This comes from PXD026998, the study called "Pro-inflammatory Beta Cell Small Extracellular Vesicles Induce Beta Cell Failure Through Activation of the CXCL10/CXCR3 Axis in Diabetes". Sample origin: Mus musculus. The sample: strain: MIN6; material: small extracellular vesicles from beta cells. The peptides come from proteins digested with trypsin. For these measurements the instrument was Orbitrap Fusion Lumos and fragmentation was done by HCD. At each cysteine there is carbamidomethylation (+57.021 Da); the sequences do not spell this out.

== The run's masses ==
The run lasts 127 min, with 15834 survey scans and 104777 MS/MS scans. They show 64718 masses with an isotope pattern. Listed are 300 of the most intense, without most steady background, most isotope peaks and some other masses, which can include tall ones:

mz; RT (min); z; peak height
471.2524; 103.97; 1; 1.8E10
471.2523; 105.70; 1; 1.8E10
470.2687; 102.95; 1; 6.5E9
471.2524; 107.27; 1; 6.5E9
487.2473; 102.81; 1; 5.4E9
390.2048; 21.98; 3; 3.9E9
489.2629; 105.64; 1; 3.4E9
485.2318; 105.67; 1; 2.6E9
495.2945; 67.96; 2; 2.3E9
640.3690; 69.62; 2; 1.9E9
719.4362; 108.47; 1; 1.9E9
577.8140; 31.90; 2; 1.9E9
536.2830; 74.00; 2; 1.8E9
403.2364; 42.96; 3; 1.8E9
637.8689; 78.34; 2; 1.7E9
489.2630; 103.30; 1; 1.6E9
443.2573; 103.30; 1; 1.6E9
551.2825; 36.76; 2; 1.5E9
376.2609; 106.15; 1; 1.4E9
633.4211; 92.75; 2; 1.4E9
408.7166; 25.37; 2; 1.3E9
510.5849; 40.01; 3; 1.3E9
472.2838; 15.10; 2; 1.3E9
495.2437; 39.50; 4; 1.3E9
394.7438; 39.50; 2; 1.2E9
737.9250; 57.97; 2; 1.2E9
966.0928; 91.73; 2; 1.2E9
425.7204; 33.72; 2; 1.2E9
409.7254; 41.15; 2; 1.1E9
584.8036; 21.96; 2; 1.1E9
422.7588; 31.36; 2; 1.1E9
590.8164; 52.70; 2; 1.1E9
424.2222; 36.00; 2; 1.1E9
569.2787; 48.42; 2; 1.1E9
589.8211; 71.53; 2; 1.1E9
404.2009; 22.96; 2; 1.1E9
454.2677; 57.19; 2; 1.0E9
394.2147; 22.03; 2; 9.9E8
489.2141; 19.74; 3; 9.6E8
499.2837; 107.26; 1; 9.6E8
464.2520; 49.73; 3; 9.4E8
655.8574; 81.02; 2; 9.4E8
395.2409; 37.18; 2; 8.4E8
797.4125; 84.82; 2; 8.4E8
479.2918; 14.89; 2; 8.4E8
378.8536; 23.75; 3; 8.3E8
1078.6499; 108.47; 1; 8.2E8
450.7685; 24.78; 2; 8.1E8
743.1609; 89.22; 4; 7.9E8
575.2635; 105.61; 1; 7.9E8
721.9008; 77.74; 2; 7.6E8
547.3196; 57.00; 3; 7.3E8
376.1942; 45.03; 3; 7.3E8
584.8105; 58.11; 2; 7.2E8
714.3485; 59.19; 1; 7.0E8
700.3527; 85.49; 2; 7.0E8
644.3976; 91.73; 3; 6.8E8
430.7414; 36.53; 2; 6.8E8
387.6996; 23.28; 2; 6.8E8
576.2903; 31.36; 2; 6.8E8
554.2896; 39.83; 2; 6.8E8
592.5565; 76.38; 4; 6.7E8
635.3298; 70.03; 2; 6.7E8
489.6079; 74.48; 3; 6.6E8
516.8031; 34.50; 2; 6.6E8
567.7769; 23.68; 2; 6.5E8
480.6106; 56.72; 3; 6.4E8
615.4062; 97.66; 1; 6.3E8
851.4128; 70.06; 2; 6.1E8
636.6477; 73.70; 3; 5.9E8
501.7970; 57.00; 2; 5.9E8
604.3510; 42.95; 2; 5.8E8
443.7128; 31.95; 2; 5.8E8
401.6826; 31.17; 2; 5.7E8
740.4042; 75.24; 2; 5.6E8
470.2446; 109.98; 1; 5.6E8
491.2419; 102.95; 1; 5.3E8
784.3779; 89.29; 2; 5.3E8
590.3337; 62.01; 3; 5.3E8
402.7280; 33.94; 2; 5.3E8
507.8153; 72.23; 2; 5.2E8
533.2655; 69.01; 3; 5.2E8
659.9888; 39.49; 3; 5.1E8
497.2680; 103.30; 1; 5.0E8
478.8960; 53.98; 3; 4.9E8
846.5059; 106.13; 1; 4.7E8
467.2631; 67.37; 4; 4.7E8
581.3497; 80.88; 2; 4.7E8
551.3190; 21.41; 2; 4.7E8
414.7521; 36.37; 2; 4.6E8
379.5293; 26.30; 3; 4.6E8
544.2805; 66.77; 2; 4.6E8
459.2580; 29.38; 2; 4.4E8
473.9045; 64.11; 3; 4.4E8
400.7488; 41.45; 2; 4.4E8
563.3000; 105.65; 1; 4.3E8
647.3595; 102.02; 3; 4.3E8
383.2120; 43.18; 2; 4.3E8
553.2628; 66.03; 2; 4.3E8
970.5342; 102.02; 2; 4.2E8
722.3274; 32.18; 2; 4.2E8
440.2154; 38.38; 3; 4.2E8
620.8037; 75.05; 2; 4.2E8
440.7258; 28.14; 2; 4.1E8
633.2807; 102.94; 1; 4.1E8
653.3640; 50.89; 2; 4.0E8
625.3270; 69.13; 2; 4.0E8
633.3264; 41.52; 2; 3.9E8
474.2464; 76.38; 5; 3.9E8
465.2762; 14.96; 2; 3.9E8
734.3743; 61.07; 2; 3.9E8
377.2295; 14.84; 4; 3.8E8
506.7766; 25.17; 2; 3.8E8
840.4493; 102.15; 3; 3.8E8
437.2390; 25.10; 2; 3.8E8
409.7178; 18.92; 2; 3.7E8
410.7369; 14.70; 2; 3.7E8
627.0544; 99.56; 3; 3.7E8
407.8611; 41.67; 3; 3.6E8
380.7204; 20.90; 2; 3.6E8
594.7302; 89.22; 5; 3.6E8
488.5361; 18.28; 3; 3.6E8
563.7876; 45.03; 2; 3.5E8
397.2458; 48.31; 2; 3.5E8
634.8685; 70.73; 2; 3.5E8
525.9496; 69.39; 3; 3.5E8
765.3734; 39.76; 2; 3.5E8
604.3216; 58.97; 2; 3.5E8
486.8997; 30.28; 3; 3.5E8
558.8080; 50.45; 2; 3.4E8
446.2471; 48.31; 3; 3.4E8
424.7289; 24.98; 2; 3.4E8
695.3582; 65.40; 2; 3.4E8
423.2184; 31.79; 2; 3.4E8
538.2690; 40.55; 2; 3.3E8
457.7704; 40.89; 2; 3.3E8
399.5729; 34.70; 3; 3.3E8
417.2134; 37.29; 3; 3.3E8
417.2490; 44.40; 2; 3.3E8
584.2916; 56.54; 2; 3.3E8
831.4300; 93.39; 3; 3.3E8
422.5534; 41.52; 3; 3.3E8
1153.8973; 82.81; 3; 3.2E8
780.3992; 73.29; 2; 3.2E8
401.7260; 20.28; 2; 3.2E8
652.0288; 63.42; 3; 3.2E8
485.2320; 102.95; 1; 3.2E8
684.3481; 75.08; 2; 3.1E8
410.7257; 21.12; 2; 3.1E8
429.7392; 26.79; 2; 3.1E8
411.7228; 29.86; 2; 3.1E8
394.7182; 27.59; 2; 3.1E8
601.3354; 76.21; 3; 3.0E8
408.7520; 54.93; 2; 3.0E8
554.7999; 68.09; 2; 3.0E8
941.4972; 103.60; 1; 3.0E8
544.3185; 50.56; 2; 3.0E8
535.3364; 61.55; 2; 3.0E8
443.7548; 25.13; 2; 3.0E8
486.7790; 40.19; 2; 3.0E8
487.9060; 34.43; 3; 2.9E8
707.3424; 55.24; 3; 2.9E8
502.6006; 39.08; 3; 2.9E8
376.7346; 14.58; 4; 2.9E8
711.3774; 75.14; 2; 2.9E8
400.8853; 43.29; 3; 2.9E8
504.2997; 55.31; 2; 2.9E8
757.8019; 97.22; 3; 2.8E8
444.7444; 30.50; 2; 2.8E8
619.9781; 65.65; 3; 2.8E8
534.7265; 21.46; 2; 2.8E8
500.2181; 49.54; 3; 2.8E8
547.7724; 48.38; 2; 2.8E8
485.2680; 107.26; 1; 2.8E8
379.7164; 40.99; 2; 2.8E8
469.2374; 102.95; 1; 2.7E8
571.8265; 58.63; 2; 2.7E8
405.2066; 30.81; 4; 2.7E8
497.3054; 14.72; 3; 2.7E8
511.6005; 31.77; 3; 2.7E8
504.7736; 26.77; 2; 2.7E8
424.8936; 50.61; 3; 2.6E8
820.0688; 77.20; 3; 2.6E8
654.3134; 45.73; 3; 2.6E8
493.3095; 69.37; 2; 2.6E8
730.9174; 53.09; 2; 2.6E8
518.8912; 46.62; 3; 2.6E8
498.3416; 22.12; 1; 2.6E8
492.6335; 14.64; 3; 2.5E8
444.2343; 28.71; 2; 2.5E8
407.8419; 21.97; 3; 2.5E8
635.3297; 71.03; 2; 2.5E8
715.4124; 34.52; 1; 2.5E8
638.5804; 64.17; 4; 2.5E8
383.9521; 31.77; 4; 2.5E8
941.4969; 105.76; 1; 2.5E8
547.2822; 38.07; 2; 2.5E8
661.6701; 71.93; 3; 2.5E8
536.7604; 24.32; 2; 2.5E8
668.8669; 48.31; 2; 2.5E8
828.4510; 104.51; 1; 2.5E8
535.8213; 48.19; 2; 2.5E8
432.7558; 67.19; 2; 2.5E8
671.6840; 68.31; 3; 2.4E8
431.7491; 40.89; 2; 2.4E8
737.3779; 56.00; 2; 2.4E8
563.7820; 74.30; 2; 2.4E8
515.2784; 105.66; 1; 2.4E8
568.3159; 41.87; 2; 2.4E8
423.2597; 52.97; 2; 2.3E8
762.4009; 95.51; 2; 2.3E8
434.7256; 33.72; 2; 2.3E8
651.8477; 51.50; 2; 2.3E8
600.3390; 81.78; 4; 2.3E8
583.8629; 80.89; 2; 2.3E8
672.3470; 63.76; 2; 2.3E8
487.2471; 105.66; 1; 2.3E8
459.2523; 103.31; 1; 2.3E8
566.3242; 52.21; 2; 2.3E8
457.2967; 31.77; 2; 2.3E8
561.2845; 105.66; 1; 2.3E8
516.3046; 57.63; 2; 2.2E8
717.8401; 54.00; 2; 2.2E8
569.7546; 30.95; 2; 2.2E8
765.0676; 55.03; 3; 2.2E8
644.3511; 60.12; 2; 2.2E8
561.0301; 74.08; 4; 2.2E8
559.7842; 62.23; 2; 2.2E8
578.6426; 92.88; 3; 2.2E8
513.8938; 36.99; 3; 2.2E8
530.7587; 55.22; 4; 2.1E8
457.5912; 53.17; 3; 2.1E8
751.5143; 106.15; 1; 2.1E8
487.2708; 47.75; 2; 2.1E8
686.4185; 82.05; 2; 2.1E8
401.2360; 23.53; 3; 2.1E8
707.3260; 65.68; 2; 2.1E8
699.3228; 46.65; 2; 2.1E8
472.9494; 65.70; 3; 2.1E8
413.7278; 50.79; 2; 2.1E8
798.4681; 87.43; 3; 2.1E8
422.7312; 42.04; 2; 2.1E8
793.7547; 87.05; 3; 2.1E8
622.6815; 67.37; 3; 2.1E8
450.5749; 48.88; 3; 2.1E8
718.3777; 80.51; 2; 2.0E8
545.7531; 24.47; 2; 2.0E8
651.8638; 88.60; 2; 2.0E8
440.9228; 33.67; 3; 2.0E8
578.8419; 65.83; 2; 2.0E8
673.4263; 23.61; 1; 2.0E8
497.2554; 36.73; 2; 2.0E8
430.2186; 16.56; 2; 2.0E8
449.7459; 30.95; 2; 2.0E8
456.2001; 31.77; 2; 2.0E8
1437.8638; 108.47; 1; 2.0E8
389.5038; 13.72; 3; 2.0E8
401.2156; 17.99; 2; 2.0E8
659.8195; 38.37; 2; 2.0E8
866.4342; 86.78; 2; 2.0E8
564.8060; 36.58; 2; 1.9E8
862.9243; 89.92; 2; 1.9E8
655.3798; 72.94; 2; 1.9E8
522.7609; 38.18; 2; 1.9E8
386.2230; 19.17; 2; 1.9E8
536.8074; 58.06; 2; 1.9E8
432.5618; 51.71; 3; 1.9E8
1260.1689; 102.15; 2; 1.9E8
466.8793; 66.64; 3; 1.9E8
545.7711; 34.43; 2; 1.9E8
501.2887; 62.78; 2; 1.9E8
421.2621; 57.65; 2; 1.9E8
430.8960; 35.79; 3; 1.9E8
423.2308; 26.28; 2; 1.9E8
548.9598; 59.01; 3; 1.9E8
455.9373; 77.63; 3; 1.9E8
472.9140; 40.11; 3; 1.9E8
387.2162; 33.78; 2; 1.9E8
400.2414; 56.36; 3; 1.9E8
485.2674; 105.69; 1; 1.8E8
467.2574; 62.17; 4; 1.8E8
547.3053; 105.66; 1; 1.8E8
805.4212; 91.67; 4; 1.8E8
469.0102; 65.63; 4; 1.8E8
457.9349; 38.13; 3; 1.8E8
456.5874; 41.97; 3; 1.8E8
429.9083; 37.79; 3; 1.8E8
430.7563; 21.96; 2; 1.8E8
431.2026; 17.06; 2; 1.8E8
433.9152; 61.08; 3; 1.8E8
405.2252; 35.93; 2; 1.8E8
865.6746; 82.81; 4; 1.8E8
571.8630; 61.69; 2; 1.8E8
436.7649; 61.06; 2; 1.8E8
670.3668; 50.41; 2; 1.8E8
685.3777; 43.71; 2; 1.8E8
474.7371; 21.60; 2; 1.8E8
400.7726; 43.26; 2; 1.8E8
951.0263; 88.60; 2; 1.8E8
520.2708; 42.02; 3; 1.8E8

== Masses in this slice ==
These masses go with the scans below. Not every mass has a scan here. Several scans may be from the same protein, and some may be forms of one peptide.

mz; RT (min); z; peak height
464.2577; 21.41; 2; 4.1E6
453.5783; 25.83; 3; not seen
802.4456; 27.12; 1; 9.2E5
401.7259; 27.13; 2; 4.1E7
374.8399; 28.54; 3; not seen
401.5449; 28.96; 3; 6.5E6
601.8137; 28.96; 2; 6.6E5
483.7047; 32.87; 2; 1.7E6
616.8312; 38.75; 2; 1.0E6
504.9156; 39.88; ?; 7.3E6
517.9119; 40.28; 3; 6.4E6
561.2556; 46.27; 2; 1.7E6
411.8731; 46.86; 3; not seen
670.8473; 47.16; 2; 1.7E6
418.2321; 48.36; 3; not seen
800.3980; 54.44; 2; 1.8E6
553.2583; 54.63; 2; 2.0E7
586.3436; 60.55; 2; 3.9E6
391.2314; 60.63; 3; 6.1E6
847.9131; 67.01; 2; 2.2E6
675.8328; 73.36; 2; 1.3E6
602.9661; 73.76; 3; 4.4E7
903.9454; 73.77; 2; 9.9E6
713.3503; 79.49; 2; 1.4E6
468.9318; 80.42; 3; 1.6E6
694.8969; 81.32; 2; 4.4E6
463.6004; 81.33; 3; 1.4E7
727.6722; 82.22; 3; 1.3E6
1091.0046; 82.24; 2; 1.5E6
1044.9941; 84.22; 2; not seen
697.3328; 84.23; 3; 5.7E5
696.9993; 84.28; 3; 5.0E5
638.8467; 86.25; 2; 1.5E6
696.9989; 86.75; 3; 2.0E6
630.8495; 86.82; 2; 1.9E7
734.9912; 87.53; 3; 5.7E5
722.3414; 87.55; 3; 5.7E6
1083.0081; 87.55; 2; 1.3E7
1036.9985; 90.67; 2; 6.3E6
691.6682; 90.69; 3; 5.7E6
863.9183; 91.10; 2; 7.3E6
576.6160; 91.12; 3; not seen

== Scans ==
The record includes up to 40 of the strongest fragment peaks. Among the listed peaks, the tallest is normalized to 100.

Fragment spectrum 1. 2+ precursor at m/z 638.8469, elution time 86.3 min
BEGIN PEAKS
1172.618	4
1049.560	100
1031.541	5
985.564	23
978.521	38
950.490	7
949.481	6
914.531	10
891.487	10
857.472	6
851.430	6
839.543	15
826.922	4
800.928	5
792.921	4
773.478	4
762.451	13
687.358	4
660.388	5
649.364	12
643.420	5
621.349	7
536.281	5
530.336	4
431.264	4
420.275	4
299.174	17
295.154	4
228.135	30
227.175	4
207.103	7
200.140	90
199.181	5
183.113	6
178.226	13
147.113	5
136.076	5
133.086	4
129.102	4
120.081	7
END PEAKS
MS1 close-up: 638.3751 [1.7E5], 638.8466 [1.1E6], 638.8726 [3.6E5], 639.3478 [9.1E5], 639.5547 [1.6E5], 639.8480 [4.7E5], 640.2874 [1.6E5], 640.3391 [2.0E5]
Call: NIASEIIM(ox)EIK, 99%
Ions assigned: y1 147.113; y4 536.281; y5 649.364; y6 762.451; y7 891.487; y8 978.521; y9 1049.560; b2 228.135; b3 299.174; y1-H2O 129.102; y9-CH4SO 985.564; y9-H2O 1031.541; a2 200.140; II-CO internal 199.181; II internal 227.175
Likely also present: NELHNLLDKPQLQGIPVLVLGNK, charge 4, m/z 638.87; its peaks: y4 431.264; y5 530.336; y6 643.420; y8 839.543; b8 949.481

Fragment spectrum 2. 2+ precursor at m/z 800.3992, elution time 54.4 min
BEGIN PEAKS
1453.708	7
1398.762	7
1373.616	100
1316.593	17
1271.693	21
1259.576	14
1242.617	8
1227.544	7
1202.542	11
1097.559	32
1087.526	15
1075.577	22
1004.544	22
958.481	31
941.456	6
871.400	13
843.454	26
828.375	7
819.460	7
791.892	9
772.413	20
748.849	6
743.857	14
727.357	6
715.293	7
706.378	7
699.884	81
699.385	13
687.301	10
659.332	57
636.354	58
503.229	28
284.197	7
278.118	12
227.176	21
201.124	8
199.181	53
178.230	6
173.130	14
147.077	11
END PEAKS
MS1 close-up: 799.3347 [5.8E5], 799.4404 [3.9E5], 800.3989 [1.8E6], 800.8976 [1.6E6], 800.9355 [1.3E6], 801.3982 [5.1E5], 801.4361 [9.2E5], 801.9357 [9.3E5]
Call: LLGGGDEDAIRPQMQ, 99%
Ions assigned: y1 147.077; y2 278.118; y4 503.229; y5 659.332; y6 772.413; y7 843.454; y8 958.481; y9 1087.526; y10 1202.542; y11 1259.576; y12 1316.593; y13 1373.616; y14^2 743.857; b2 227.176; b3 284.197; b9 828.375; b10 941.456; b11 1097.559; b14 1453.708; b14^2 727.357; a2 199.181; prec-NH3^2 791.892

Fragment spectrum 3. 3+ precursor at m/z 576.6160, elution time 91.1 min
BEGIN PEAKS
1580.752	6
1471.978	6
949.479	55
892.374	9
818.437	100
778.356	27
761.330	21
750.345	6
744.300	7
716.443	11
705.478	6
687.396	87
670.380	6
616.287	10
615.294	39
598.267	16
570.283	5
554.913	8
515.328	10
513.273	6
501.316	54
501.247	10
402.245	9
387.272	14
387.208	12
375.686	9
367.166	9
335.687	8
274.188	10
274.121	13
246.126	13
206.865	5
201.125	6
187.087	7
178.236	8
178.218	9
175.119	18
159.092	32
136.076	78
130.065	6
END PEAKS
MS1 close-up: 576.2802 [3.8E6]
Call: CLLNNYMMWNLVR selected as M+1, 99%
Ions assigned: y1 175.119; y2 274.188; y3 387.272; y4 501.316; y5 687.396; y6 818.437; y7 949.479; b2 274.121; b3 387.208; b4 501.247; b5 615.294; b6 778.356; y5-NH3^2 335.687; b5-NH3 598.267; b6-NH3 761.330; b7-NH3 892.374; a2 246.126; prec-H2O^3 570.283; imm Y 136.076; imm W 159.092

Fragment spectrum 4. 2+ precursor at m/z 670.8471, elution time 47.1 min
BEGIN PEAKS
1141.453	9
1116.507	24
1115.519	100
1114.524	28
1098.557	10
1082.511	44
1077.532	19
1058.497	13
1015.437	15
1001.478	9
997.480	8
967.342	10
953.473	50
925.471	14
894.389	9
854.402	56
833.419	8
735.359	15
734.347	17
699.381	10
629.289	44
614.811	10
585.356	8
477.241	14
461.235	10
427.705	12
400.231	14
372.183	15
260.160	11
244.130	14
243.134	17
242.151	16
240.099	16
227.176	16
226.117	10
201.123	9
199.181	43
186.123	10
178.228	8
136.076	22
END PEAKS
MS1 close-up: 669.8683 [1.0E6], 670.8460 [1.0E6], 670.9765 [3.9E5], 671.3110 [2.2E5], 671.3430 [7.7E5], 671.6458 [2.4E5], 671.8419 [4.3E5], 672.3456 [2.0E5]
Relative to scan 2, this peptide measures about 259.10 Da lighter. Recurring here: scan 2's b2. Shifted by that mass: scan 2's y4 to 244.130 (y2 here), y5 to 400.231 (y3 here), y8 to 699.381 (y6 here), y13 to 1114.524 (y11 here).
Call: LLGGGDEDAIRPQ, 70%
Ions assigned: y2 244.130; y3 400.231; y6 699.381; y11 1114.524; b2 227.176; y2-H2O 226.117; a2 199.181

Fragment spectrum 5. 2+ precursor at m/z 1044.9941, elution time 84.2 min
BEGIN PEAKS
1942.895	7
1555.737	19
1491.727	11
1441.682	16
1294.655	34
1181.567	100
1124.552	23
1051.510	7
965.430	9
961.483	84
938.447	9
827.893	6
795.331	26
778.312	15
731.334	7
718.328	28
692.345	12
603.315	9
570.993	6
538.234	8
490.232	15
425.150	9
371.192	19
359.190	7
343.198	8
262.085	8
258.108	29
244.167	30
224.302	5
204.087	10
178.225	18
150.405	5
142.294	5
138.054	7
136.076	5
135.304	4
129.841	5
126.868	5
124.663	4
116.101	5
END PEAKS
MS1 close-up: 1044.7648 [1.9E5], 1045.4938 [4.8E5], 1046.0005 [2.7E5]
Call: ADAIYNM(ox)IGYPNFIMDPK, 99%
Ions assigned: y2 244.167; y3 359.190; y4 490.232; y5 603.315; y8 961.483; y9 1124.552; y10 1181.567; y11 1294.655; y12 1441.682; y13 1555.737; b3 258.108; b4 371.192; b7 795.331; b9 965.430; b17 1942.895; y13-CH4SO 1491.727; b7-CH4SO 731.334; b7-NH3 778.312; a4 343.198; NM(ox) internal 262.085; YNM(ox) internal 425.150; IYNM(ox) internal 538.234; imm Y 136.076

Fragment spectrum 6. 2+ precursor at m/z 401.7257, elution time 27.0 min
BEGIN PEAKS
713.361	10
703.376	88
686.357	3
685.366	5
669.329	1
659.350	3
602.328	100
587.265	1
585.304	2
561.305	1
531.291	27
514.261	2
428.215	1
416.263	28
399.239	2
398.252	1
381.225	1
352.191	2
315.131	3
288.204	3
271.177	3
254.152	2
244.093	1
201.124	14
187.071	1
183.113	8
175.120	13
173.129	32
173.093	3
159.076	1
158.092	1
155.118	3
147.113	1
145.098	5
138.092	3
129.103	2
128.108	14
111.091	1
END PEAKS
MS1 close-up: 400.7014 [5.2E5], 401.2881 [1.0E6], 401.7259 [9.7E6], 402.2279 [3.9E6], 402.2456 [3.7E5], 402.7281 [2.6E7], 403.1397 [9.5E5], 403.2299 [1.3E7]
Call: VTADQLR, 99%
Ions assigned: y1 175.120; y2 288.204; y3 416.263; y4 531.291; y5 602.328; y6 703.376; y6^2 352.191; b2 201.124; y1-NH3 158.092; y2-NH3 271.177; y3-H2O 398.252; y3-NH3 399.239; y4-NH3 514.261; y5-NH3 585.304; y6-H2O 685.366; b2-H2O 183.113; b3-H2O 254.152; a2 173.129; TA-CO internal 145.098; AD-CO internal 159.076; TA internal 173.093; AD internal 187.071; DQ internal 244.093; ADQ internal 315.131; ADQL internal 428.215

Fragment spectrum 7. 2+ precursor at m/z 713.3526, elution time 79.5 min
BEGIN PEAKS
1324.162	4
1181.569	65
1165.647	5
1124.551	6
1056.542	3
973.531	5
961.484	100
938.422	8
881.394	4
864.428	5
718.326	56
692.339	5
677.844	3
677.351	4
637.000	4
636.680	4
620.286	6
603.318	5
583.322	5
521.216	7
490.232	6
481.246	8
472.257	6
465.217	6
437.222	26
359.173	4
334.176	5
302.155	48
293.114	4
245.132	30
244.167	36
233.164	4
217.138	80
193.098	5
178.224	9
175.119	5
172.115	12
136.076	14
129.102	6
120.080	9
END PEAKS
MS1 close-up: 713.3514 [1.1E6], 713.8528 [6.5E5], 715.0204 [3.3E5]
Relative to scan 5, this peptide measures about 663.28 Da lighter. The peaks in common include scan 5's y2, y4, y5, y8, y9 and y10. Moved by the same mass: that scan's b9 to 302.155 (b3 here).
Call: MIGYPNFIMDPK, 99%
Ions assigned: y2 244.167; y4 490.232; y5 603.318; y7 864.428; y8 961.484; y8^2 481.246; y9 1124.551; y10 1181.569; b2 245.132; b3 302.155; b4 465.217; y1-H2O 129.102; a2 217.138; a4 437.222; IGY internal 334.176; PNF internal 359.173; PNFI internal 472.257; PNFIMD internal 718.326; imm F 120.080; imm Y 136.076

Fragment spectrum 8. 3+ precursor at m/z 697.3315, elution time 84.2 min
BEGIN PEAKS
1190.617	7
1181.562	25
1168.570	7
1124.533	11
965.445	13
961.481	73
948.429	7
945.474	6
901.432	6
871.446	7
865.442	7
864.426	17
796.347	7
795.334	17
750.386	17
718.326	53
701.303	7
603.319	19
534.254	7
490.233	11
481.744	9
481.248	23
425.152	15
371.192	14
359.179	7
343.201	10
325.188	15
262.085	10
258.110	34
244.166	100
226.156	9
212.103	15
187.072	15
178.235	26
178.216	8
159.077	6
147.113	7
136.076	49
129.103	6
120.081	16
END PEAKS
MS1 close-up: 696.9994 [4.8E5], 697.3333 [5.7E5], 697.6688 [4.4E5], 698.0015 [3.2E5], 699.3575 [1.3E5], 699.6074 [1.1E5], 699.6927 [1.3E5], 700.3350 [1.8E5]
Call: ADAIYNM(ox)IGYPNFIMDPK selected as M+1, 99%
Ions assigned: y1 147.113; y2 244.166; y4 490.233; y5 603.319; y6 750.386; y7 864.426; y8 961.481; y8^2 481.248; y9 1124.533; y10 1181.562; b2 187.072; b3 258.110; b4 371.192; b5 534.254; b7 795.334; b9 965.445; y1-H2O 129.103; y2-H2O 226.156; b9-NH3 948.429; a2 159.077; PN internal 212.103; NM(ox) internal 262.085; YNM(ox) internal 425.152; PNFIMD internal 718.326; imm F 120.081; imm Y 136.076

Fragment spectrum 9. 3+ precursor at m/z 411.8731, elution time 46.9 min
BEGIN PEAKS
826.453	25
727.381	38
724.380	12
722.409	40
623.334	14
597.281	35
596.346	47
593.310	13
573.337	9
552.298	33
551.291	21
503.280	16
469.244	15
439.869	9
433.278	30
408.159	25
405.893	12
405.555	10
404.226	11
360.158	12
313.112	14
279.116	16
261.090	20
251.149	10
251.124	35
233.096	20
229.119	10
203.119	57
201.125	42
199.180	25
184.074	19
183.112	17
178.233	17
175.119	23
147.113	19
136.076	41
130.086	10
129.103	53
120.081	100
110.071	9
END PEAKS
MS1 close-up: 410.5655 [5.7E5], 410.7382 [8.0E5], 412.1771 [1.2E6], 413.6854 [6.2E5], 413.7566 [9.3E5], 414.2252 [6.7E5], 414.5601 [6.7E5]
Call: FMEVMYGTKK, 99%
Ions assigned: y1 147.113; y4 433.278; y5 596.346; y6 727.381; y7 826.453; b2 279.116; b3 408.159; y1-H2O 129.103; y1-NH3 130.086; y8-H2O^2 469.244; a2 251.124; EV-CO internal 201.125; EV internal 229.119; ME-CO internal 233.096; ME internal 261.090; MEV internal 360.158; imm F 120.081; imm Y 136.076

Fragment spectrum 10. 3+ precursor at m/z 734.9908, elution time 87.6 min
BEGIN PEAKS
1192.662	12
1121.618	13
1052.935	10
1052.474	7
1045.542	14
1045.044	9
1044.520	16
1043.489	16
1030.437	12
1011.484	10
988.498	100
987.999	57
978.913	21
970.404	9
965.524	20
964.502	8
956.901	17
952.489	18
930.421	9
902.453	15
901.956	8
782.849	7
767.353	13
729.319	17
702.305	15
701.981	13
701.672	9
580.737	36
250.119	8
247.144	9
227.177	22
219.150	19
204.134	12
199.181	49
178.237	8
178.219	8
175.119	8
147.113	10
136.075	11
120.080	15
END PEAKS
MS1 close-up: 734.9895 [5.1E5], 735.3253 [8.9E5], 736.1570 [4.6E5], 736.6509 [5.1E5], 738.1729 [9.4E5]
Call: VFNDYTAVPDLYFENAMR with a calcium ion in place of two protons (+37.947 Da) (unlocalised), 40%
Ions assigned: y1 175.119; y6 767.353; y7 930.421; y8 1043.489; y13^2 782.849; y16^2 978.913; b2 247.144; y16-NH3^2 970.404; a2 219.150; prec-NH3^3 729.319; imm F 120.080; imm Y 136.075

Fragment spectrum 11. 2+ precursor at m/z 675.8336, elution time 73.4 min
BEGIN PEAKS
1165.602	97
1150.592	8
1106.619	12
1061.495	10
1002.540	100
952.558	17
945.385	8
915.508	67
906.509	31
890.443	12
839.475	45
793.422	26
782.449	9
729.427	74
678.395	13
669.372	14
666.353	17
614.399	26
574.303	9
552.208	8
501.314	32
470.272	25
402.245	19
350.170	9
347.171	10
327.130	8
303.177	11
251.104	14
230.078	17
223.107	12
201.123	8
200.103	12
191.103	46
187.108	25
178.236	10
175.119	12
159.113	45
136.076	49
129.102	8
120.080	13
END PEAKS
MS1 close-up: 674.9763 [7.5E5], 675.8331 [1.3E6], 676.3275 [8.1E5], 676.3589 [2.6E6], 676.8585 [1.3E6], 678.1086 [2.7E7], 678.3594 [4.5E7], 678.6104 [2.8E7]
Call: DNFQDTLQVVTA, 55%
Ions assigned: y2 191.103; b2 230.078; b9 1061.495; b8-NH3 945.385; imm F 120.080

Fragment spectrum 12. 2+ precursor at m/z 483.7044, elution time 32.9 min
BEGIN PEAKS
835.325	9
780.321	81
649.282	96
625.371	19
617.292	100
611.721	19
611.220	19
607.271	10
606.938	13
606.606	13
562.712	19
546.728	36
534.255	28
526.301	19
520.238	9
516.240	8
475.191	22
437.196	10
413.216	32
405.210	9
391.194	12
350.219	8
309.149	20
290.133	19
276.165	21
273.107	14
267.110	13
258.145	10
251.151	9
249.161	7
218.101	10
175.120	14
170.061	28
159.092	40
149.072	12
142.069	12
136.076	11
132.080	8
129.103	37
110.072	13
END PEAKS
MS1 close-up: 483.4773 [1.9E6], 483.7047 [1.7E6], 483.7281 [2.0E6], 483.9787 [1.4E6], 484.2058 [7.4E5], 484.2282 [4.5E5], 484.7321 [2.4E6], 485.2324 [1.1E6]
Call: WMDEETR, 99%
Ions assigned: y1 175.120; y2 276.165; y3 405.210; y4 534.255; y5 649.282; y6 780.321; y4-H2O 516.240; a2 290.133; prec-NH3^2 475.191; imm W 159.092

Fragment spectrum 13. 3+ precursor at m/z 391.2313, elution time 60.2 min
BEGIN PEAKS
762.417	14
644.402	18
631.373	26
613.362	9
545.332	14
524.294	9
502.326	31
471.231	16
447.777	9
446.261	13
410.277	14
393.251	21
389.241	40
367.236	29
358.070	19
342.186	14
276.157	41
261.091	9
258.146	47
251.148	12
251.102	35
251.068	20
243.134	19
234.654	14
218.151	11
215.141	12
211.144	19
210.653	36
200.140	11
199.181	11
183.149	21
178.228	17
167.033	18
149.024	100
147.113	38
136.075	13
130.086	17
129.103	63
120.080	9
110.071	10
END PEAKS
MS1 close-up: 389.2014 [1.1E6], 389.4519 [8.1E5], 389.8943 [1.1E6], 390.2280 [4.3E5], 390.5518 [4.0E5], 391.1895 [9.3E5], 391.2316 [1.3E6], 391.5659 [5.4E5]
Call: AKPLMELIEK, 99%
Ions assigned: y1 147.113; y2 276.157; y3 389.241; y4 502.326; y5 631.373; y6 762.417; b2 200.140; b4 410.277; y1-H2O 129.103; y1-NH3 130.086; y2-H2O 258.146; y5-H2O 613.362; b4-NH3 393.251; b5-NH3 524.294; PLM internal 342.186; PLME internal 471.231

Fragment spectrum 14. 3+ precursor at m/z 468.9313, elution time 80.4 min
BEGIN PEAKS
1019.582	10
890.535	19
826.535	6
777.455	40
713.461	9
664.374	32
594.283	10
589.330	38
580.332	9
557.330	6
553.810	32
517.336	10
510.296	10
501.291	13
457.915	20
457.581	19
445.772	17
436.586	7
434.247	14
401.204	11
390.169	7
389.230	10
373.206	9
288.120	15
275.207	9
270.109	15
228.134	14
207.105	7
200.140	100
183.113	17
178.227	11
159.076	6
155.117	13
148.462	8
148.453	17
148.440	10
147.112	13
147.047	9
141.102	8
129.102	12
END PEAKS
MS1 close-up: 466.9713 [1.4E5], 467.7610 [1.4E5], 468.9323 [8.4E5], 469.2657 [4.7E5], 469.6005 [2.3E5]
Against scan 1, this peptide measures about 128.09 Da heavier. The peaks in common include that scan's b2 and y1. Shifted by that mass: that scan's y4 to 664.374 (y5 here), y5 to 777.455 (y6 here), y6 to 890.535 (y7 here), y7 to 1019.582 (y8 here).
Call: NIASEIIM(ox)EIKK, 99%
Ions assigned: y1 147.112; y2 275.207; y4 517.336; y5 664.374; y6 777.455; y6^2 389.230; y7 890.535; y7^2 445.772; y8 1019.582; y8^2 510.296; y9^2 553.810; y10^2 589.330; b2 228.134; y1-H2O 129.102; y6-CH4SO 713.461; y7-CH4SO 826.535; y8-H2O^2 501.291; y10-CH4SO^2 557.330; a2 200.140; AS internal 159.076; ASE-H2O internal 270.109; ASE internal 288.120; IM(ox)E internal 390.169; IASE internal 401.204

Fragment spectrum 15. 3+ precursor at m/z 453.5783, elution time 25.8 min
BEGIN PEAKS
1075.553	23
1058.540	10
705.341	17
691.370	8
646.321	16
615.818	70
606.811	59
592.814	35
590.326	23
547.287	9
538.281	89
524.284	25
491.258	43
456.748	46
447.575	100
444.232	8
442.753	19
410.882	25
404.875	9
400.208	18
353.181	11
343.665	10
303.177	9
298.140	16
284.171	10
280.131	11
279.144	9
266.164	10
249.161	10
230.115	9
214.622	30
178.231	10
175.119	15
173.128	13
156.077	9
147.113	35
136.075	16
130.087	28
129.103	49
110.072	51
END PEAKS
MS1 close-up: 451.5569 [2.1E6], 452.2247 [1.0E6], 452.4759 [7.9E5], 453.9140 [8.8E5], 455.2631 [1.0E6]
Call: RRDEELIYHK, 99%
Ions assigned: y1 147.113; y2 284.171; b3^2 214.622; b4^2 279.144; b5^2 343.665; b6^2 400.208; b7^2 456.748; b8 1075.553; b8^2 538.281; b9^2 606.811; y1-H2O 129.103; y1-NH3 130.087; y2-H2O 266.164; y9-H2O^2 592.814; prec-H2O^3 447.575; imm H 110.072; imm Y 136.075

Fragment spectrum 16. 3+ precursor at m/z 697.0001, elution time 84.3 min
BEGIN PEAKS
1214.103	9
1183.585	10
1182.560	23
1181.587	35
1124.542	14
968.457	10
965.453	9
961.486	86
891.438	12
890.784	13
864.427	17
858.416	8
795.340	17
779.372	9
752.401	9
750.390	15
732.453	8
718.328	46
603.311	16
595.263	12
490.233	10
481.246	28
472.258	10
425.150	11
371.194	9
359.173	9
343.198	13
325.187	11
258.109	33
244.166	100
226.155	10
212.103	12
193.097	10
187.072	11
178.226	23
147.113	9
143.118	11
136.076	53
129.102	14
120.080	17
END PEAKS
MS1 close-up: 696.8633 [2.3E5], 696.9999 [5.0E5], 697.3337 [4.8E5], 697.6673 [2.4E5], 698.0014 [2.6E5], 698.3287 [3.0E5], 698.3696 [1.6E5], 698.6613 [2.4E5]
Same neutral mass as scan 5, at another charge and at about the same time. Shared peaks include scan 5's b4, b7, y2, y4, y5, y8, y9 and y10.
Call: ADAIYNM(ox)IGYPNFIMDPK, 99%
Ions assigned: y1 147.113; y2 244.166; y4 490.233; y5 603.311; y6 750.390; y7 864.427; y8 961.486; y8^2 481.246; y9 1124.542; y10 1181.587; b2 187.072; b3 258.109; b4 371.194; b7 795.340; b9 965.453; y1-H2O 129.102; y2-H2O 226.155; a4 343.198; PN internal 212.103; PNF internal 359.173; YNM(ox) internal 425.150; PNFI internal 472.258; PNFIMD internal 718.328; imm F 120.080; imm Y 136.076

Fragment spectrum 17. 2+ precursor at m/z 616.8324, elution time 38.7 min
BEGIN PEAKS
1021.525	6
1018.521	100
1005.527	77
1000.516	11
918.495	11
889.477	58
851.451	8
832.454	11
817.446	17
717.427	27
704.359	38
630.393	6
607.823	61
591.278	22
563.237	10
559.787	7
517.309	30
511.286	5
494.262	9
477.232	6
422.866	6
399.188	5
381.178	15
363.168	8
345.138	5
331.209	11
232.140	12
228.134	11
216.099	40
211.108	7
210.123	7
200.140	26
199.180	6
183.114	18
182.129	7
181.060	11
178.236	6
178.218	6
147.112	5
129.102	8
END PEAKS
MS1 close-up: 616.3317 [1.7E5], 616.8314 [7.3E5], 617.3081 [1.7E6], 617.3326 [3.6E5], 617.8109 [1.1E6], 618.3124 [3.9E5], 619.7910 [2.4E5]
Call: QVSTLINNTDK, 99%
Ions assigned: y1 147.112; y4 477.232; y5 591.278; y6 704.359; y7 817.446; y8 918.495; y9 1005.527; b2 228.134; y1-H2O 129.102; y9-H2O^2 494.262; b2-H2O 210.123; b2-NH3 211.108; b4-NH3 399.188; b5-H2O 511.286; a2 200.140; prec-H2O^2 607.823
Likely also present: SQEGDSISVVGR, charge 2, m/z 617.31; its peaks: b2 216.099; y2 232.140; y3 331.209; y5 517.309; y6 630.393; y7 717.427; y8 832.454; y9 889.477; y10 1018.521

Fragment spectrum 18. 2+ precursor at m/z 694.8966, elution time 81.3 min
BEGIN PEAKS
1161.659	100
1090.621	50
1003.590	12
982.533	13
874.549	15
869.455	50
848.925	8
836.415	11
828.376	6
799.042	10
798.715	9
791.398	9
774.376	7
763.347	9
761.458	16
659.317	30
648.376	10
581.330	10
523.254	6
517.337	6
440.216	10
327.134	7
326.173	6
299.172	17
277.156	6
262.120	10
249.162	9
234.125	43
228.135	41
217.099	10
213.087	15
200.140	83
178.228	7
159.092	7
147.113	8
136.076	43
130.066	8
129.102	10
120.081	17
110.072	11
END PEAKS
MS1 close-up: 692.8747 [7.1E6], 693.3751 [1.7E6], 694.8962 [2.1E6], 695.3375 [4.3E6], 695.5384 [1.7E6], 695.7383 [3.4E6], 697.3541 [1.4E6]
Relative to scan 14, this peptide measures about 15.99 Da lighter. Recurring here: scan 14's b2, y1 and y4. Moved by the same mass, divided by the ion's charge: that scan's y5 to 648.376, y6 to 761.458, y7 to 874.549, y8 to 1003.590, y10^2 to 581.330.
Call: NIASEIIMEIKK, 99%
Ions assigned: y1 147.113; y4 517.337; y5 648.376; y6 761.458; y7 874.549; y8 1003.590; y9 1090.621; y10 1161.659; y10^2 581.330; b2 228.135; b3 299.172; y1-H2O 129.102; a2 200.140

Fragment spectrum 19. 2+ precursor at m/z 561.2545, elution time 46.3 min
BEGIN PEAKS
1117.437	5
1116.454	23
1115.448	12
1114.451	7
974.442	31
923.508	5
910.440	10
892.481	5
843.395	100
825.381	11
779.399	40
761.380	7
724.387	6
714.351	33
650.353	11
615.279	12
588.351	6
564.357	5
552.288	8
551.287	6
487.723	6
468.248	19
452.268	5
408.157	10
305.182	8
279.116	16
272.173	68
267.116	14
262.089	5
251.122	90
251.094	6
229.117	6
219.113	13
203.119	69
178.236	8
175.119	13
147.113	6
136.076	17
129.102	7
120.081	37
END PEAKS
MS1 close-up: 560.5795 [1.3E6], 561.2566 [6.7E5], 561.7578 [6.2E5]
Against scan 9, the neutral mass is about 112.10 Da lighter. Shared peaks include scan 9's b2, b3 and y1. Moved by the same mass: that scan's y6 to 615.279 (y5 here), y7 to 714.351 (y6 here).
Call: FMEVM(ox)YGTK, 99%
Ions assigned: y1 147.113; y3 305.182; y4 468.248; y5 615.279; y6 714.351; y7 843.395; y8 974.442; y8^2 487.723; b2 279.116; b3 408.157; y1-H2O 129.102; y5-CH4SO 551.287; y6-CH4SO 650.353; y7-CH4SO 779.399; y7-H2O 825.381; y8-CH4SO 910.440; a2 251.122; EV internal 229.117; imm F 120.081; imm Y 136.076

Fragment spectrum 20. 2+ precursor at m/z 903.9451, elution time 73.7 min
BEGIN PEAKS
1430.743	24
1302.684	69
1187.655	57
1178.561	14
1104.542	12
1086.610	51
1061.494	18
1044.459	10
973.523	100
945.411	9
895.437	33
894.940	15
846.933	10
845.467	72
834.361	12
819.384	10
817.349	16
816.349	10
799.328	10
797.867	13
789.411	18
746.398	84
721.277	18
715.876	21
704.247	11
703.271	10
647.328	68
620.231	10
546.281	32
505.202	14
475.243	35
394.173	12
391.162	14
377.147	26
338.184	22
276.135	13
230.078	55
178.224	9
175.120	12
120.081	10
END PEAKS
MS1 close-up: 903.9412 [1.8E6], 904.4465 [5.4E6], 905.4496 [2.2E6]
Call: DNFQDTLQVVTAHYR, 99%
Ions assigned: y1 175.120; y2 338.184; y3 475.243; y4 546.281; y5 647.328; y6 746.398; y7 845.467; y8 973.523; y9 1086.610; y10 1187.655; y11 1302.684; y12 1430.743; y12^2 715.876; y13^2 789.411; b2 230.078; b3 377.147; b4 505.202; b5 620.231; b6 721.277; b7 834.361; b9 1061.494; b6-H2O 703.271; b7-H2O 816.349; b9-NH3 1044.459; prec-H2O^2 894.940; prec-NH3^2 895.437; FQ internal 276.135; FQD internal 391.162; imm F 120.081

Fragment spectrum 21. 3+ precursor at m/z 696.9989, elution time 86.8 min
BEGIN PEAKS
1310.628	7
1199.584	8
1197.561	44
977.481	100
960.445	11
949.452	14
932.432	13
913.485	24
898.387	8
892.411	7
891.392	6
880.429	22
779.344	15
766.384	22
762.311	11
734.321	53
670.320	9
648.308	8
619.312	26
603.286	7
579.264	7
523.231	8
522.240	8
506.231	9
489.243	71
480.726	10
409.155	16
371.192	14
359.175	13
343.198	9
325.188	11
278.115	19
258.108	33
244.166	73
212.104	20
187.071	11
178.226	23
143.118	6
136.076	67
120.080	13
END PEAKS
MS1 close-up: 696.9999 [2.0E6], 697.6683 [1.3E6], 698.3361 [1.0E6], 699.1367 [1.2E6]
The same neutral mass as scan 5, at another charge, but 3 min later. A modification may sit on another residue here, which would move the fragments between the two sites. Recurring here: scan 5's b3, b4 and y2.
Call: ADAIYNMIGYPNFIM(ox)DPK, 99%
Ions assigned: y2 244.166; y4 506.231; y5 619.312; y6 766.384; y7 880.429; y8 977.481; y8^2 489.243; y10 1197.561; y11 1310.628; b2 187.071; b3 258.108; b4 371.192; b6 648.308; b7 779.344; b8 892.411; b9 949.452; y8-CH4SO 913.485; y8-NH3 960.445; y8-NH3^2 480.726; b7-NH3 762.311; b9-NH3 932.432; a4 343.198; PN internal 212.104; YN internal 278.115; NMI internal 359.175; YNM internal 409.155; IYNM internal 522.240; PNFIM(ox)D internal 734.321; imm F 120.080; imm Y 136.076

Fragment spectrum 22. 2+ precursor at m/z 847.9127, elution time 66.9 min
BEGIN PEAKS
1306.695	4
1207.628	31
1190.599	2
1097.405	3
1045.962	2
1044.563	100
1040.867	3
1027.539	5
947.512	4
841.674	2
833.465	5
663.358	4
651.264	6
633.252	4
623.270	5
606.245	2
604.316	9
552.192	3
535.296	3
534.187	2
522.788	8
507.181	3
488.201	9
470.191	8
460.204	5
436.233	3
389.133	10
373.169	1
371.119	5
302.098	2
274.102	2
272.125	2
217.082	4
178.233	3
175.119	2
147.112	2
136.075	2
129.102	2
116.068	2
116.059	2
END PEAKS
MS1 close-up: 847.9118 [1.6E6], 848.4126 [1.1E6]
Call: SEGDVYPNGLQVNFR, 99%
Ions assigned: y1 175.119; y3 436.233; y4 535.296; y5 663.358; y7 833.465; y8 947.512; y9 1044.563; y9^2 522.788; y10 1207.628; y10^2 604.316; y11 1306.695; b2 217.082; b3 274.102; b4 389.133; b5 488.201; b6 651.264; y9-NH3 1027.539; y10-NH3 1190.599; b4-H2O 371.119; b5-H2O 470.191; b6-H2O 633.252; a5 460.204; a6 623.270; GDV internal 272.125; EGD internal 302.098; imm Y 136.075

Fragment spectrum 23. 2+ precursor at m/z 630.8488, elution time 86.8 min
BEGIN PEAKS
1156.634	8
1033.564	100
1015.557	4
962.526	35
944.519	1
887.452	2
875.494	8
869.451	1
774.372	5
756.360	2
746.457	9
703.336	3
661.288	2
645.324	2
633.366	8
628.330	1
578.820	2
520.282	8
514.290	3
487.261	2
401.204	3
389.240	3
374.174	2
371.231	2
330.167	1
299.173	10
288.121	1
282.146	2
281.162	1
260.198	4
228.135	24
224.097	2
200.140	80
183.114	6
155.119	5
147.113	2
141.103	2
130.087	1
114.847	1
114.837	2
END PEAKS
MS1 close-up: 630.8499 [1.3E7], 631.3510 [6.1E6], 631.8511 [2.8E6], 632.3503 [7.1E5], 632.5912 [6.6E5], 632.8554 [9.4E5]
Compared with scan 1, the neutral mass is about 16.00 Da lighter. Recurring here: that scan's b2, b3 and y1. Moved by the same mass: that scan's y4 to 520.282, y5 to 633.366, y6 to 746.457, y7 to 875.494, y8 to 962.526.
Call: NIASEIIMEIK, 99%
Ions assigned: y1 147.113; y2 260.198; y3 389.240; y4 520.282; y5 633.366; y6 746.457; y7 875.494; y8 962.526; y9 1033.564; b2 228.135; b3 299.173; b6 628.330; y1-NH3 130.087; y3-H2O 371.231; y8-H2O 944.519; y9-H2O 1015.557; b3-H2O 281.162; b3-NH3 282.146; a2 200.140; ASE internal 288.121; SEI internal 330.167; IME internal 374.174; IASE internal 401.204; EIIM internal 487.261

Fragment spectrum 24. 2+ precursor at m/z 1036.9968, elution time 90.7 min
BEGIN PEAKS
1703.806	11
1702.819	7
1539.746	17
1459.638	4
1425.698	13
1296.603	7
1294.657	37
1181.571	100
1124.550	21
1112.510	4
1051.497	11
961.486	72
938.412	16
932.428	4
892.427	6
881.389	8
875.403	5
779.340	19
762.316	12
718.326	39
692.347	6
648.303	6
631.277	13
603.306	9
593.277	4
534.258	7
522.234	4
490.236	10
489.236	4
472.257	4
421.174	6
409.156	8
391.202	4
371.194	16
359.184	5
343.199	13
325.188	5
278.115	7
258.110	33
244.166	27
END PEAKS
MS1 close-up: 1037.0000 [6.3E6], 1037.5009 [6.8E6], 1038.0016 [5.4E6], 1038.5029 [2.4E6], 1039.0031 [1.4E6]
Against scan 5, the neutral mass is about 15.99 Da lighter. Shared peaks include that scan's b3, b4, y2, y4, y8, y9, y10 and y11. Shifted by that mass: that scan's b7 to 779.340, y12 to 1425.698, y13 to 1539.746.
Call: ADAIYNMIGYPNFIMDPK, 99%
Ions assigned: y2 244.166; y4 490.236; y8 961.486; y9 1124.550; y10 1181.571; y11 1294.657; y12 1425.698; y13 1539.746; y14 1702.819; b3 258.110; b4 371.194; b5 534.258; b6 648.303; b7 779.340; b8 892.427; b10 1112.510; b6-NH3 631.277; b7-NH3 762.316; b8-NH3 875.403; b9-NH3 932.428; a4 343.199; YN internal 278.115; IYN internal 391.202; YNM internal 409.156; PNFI internal 472.257; YPNF internal 522.234; PNFIMD internal 718.326

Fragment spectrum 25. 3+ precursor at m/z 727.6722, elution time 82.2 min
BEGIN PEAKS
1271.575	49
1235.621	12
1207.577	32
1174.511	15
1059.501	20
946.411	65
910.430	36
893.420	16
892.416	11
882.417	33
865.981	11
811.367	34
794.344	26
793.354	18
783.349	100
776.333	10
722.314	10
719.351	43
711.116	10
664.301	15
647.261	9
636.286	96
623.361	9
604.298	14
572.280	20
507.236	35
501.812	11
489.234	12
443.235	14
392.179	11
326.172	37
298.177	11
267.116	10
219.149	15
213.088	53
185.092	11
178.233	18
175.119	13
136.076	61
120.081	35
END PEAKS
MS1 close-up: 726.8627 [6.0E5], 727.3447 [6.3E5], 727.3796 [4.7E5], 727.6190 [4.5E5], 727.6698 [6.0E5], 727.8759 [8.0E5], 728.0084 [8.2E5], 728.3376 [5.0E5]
Call: VFNDYTAVPDLYFENAM(ox)R, 99%
Ions assigned: y1 175.119; y4 507.236; y5 636.286; y6 783.349; y6^2 392.179; y7 946.411; y8 1059.501; y9 1174.511; y10 1271.575; b7 811.367; b8 910.430; y4-CH4SO 443.235; y5-CH4SO 572.280; y6-CH4SO 719.351; y7-CH4SO 882.417; y10-CH4SO 1207.577; b6-H2O 722.314; b7-H2O 793.354; b7-NH3 794.344; b8-H2O 892.416; b8-NH3 893.420; a2 219.149; PD-CO internal 185.092; PD internal 213.088; PDL internal 326.172; PDLY internal 489.234; imm F 120.081; imm Y 136.076

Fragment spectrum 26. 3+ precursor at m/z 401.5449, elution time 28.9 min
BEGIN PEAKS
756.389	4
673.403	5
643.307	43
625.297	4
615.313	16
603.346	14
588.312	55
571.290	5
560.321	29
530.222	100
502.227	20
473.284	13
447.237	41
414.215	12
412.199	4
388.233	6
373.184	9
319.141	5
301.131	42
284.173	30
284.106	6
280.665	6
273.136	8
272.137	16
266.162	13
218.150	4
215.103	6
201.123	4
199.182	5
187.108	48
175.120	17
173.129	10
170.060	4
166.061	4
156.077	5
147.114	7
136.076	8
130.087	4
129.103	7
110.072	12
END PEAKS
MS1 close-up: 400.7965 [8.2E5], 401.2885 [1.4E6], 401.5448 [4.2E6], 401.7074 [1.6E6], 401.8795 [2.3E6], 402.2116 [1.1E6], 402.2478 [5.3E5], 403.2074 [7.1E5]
Call: RDEELIYHK, 99%
Ions assigned: y1 147.114; y2 284.173; y3 447.237; y4 560.321; y4^2 280.665; y5 673.403; b2 272.137; b4 530.222; b5 643.307; b6 756.389; y1-H2O 129.103; y1-NH3 130.087; y2-H2O 266.162; b5-H2O 625.297; a3 373.184; a4 502.227; a5 615.313; YH-CO internal 273.136; YH internal 301.131; IYH internal 414.215; imm H 110.072; imm Y 136.076

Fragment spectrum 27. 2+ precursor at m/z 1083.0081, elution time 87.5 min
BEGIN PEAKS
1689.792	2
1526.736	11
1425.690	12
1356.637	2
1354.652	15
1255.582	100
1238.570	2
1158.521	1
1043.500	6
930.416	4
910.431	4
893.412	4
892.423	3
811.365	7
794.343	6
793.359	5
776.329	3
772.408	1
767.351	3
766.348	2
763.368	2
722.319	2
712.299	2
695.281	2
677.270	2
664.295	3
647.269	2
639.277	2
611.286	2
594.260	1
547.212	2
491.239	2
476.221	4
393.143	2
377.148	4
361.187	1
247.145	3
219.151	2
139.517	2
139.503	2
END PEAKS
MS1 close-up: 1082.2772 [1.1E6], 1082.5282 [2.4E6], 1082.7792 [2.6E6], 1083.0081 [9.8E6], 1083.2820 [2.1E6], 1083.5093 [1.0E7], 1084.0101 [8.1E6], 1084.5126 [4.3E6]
Compared with scan 25, this peptide measures about 15.99 Da lighter. Shared peaks include that scan's b7 and b8. Moved by the same mass: scan 25's y4 to 491.239, y6 to 767.351, y7 to 930.416, y8 to 1043.500, y9 to 1158.521.
Call: VFNDYTAVPDLYFENAMR, 99%
Ions assigned: y4 491.239; y6 767.351; y7 930.416; y8 1043.500; y9 1158.521; y10 1255.582; y11 1354.652; y12 1425.690; y13 1526.736; y14 1689.792; b2 247.145; b3 361.187; b5 639.277; b7 811.365; b8 910.431; b6-H2O 722.319; b7-H2O 793.359; b7-NH3 794.343; b8-H2O 892.423; b8-NH3 893.412; a2 219.151; a5 611.286; FND internal 377.148; NDY internal 393.143

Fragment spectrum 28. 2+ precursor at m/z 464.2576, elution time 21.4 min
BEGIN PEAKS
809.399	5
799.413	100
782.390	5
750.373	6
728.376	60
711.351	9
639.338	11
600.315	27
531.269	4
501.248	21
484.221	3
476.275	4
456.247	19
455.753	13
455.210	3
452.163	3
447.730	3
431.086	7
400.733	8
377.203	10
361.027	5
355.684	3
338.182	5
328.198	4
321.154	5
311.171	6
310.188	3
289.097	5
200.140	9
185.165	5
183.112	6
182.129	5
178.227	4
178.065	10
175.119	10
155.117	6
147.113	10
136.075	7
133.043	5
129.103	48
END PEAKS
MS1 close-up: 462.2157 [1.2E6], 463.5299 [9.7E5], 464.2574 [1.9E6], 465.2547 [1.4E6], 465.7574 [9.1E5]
Call: KAQVYYR, 99%
Ions assigned: y1 175.119; y2 338.182; y3 501.248; y4 600.315; y5 728.376; y6 799.413; b2 200.140; b3 328.198; b6^2 377.203; y2-NH3 321.154; y3-NH3 484.221; y5-NH3 711.351; y6-NH3 782.390; b2-H2O 182.129; b2-NH3 183.112; b3-H2O 310.188; b3-NH3 311.171; imm Y 136.075

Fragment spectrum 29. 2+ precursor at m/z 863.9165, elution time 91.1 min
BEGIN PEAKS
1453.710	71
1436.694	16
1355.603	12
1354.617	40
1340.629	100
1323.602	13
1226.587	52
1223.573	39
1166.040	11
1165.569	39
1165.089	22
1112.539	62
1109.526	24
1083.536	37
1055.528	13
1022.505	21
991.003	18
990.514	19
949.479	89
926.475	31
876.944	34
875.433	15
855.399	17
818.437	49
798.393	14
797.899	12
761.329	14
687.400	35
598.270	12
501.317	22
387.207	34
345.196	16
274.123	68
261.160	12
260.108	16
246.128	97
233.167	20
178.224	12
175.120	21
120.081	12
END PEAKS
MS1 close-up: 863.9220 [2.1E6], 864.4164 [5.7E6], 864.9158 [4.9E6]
Call: CLLNNYMMWNLVR, 99%
Ions assigned: y1 175.120; y4 501.317; y5 687.400; y6 818.437; y7 949.479; y8 1112.539; y9 1226.587; y10 1340.629; y11 1453.710; b2 274.123; b3 387.207; y10-NH3 1323.602; y11-NH3 1436.694; b5-NH3 598.270; b6-NH3 761.329; a2 246.128; prec-NH3^2 855.399

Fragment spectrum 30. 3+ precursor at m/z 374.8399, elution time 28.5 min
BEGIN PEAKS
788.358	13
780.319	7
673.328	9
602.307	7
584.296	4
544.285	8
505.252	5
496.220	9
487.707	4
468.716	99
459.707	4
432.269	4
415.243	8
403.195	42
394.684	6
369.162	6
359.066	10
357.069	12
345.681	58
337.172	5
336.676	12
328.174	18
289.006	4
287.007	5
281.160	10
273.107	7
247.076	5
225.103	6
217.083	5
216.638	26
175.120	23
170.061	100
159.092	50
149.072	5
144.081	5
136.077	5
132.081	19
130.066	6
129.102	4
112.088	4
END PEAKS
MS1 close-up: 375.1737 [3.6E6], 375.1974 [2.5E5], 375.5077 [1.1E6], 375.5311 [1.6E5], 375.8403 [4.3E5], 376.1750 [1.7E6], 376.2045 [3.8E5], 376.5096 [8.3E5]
Call: WMDEETRR, 99%
Ions assigned: y1 175.120; y3 432.269; y3^2 216.638; y4^2 281.160; y5^2 345.681; y6^2 403.195; y7^2 468.716; y3-NH3 415.243; y4-NH3 544.285; y5-NH3 673.328; y5-H2O^2 336.676; y5-NH3^2 337.172; y6-NH3 788.358; y6-NH3^2 394.684; y7-H2O^2 459.707; prec-NH3^3 369.162; MD internal 247.076; imm R-NH3 112.088; imm W 159.092

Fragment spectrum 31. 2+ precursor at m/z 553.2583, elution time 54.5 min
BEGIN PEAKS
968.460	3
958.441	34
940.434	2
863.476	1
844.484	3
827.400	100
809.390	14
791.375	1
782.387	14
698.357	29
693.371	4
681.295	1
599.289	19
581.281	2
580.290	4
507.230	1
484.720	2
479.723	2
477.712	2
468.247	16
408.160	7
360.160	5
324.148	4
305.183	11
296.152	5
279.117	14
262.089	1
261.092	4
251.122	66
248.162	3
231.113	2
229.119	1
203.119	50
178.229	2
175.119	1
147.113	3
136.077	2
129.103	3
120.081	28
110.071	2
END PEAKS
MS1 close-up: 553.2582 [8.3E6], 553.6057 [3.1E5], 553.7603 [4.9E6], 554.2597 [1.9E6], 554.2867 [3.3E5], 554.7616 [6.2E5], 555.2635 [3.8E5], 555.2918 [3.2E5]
Relative to scan 19, the neutral mass is about 15.99 Da lighter. Shared peaks include that scan's b2, b3, y1, y3 and y4. Moved by the same mass, divided by the ion's charge: that scan's y5 to 599.289, y6 to 698.357, y7 to 827.400, y8 to 958.441, y8^2 to 479.723.
Call: FMEVMYGTK, 99%
Ions assigned: y1 147.113; y2 248.162; y3 305.183; y4 468.247; y5 599.289; y6 698.357; y7 827.400; y8 958.441; y8^2 479.723; b2 279.117; b3 408.160; b4 507.230; y1-H2O 129.103; y5-H2O 581.281; y7-H2O 809.390; y8-H2O 940.434; a2 251.122; EV internal 229.119; ME internal 261.092; MEV internal 360.160; imm F 120.081; imm Y 136.077

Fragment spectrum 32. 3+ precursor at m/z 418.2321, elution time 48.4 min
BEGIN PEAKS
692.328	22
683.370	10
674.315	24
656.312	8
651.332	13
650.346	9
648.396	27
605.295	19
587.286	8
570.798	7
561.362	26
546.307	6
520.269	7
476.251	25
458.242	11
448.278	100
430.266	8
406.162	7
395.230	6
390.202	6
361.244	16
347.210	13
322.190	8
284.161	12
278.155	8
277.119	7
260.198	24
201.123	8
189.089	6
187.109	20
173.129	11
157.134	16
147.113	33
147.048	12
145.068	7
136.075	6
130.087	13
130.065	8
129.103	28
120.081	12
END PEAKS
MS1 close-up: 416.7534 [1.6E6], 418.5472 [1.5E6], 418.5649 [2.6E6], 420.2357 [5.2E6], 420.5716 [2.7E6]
Call: KAFEESLSTLK, 99%
Ions assigned: y1 147.113; y2 260.198; y3 361.244; y4 448.278; y5 561.362; y6 648.396; b3 347.210; b4 476.251; b5 605.295; b6 692.328; y1-H2O 129.103; y1-NH3 130.087; y4-H2O 430.266; b4-H2O 458.242; b5-H2O 587.286; b6-H2O 674.315; SL-CO internal 173.129; ST internal 189.089; SL internal 201.123; FE internal 277.119; FEE internal 406.162; imm F 120.081

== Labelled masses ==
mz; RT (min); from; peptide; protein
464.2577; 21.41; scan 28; KAQVYYR; Ece1
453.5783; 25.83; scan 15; RRDEELIYHK; Ece1
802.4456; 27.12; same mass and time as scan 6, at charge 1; VTADQLR; Ece1
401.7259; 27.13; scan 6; VTADQLR; Ece1
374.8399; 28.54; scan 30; WMDEETRR; Ece1
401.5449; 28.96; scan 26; RDEELIYHK; Ece1
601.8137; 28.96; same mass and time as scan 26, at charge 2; RDEELIYHK; Ece1
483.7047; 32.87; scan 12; WMDEETR; Ece1
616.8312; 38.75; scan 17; QVSTLINNTDK; Ece1
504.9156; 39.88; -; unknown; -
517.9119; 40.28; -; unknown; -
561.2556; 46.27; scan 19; FMEVM(ox)YGTK; Ece1
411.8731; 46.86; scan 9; FMEVMYGTKK; Ece1
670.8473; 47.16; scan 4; LLGGGDEDAIRPQ (uncertain); Ece1, if the peptide is right
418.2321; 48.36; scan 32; KAFEESLSTLK; Ece1
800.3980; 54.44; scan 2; LLGGGDEDAIRPQMQ; Ece1
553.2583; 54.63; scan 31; FMEVMYGTK; Ece1
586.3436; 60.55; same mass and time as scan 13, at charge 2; AKPLMELIEK; Ece1
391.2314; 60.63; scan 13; AKPLMELIEK; Ece1
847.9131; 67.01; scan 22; SEGDVYPNGLQVNFR; Ece1
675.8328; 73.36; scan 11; DNFQDTLQVVTA (uncertain); Ece1, if the peptide is right
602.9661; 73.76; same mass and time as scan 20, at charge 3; DNFQDTLQVVTAHYR; Ece1
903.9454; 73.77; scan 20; DNFQDTLQVVTAHYR; Ece1
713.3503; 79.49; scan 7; MIGYPNFIMDPK; Ece1
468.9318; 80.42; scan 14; NIASEIIM(ox)EIKK; Ece1
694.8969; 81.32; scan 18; NIASEIIMEIKK; Ece1
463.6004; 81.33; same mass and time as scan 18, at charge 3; NIASEIIMEIKK; Ece1
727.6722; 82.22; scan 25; VFNDYTAVPDLYFENAM(ox)R; Ece1
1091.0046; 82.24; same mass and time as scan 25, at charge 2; VFNDYTAVPDLYFENAM(ox)R; Ece1
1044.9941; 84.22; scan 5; ADAIYNM(ox)IGYPNFIMDPK; Ece1
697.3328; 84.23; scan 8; ADAIYNM(ox)IGYPNFIMDPK selected as M+1; Ece1
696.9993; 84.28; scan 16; ADAIYNM(ox)IGYPNFIMDPK; Ece1
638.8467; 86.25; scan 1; NIASEIIM(ox)EIK; Ece1
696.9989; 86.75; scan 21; ADAIYNMIGYPNFIM(ox)DPK; Ece1
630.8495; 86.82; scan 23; NIASEIIMEIK; Ece1
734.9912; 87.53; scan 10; VFNDYTAVPDLYFENAMR, carrying a calcium ion in place of two protons (+37.947 Da) at an undetermined site (only a guess); Ece1, if the peptide is right
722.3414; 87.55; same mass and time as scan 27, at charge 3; VFNDYTAVPDLYFENAMR; Ece1
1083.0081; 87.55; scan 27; VFNDYTAVPDLYFENAMR; Ece1
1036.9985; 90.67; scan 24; ADAIYNMIGYPNFIMDPK; Ece1
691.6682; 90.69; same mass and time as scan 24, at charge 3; ADAIYNMIGYPNFIMDPK; Ece1
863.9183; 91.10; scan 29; CLLNNYMMWNLVR; Ece1
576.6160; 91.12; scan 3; CLLNNYMMWNLVR selected as M+1; Ece1

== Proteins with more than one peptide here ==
- Scans 1, 2, 3, 5, 6, 7, 8, 9, 12, 13, 14, 15, 16, 17, 18, 19, 20, 21, 22, 23, 24, 25, 26, 27, 28, 29, 30, 31 and 32: 20 peptides of Endothelin-converting enzyme 1 (Ece1, Q4PZA2). These scans cover residues 35-49, 176-182, 195-204, 217-231, 290-304, 323-332, 376-399, 416-425, 461-490, 496-513, 518-535 and 543-549 of its 769 residues. Scans 4, 10 and 11 may belong here too.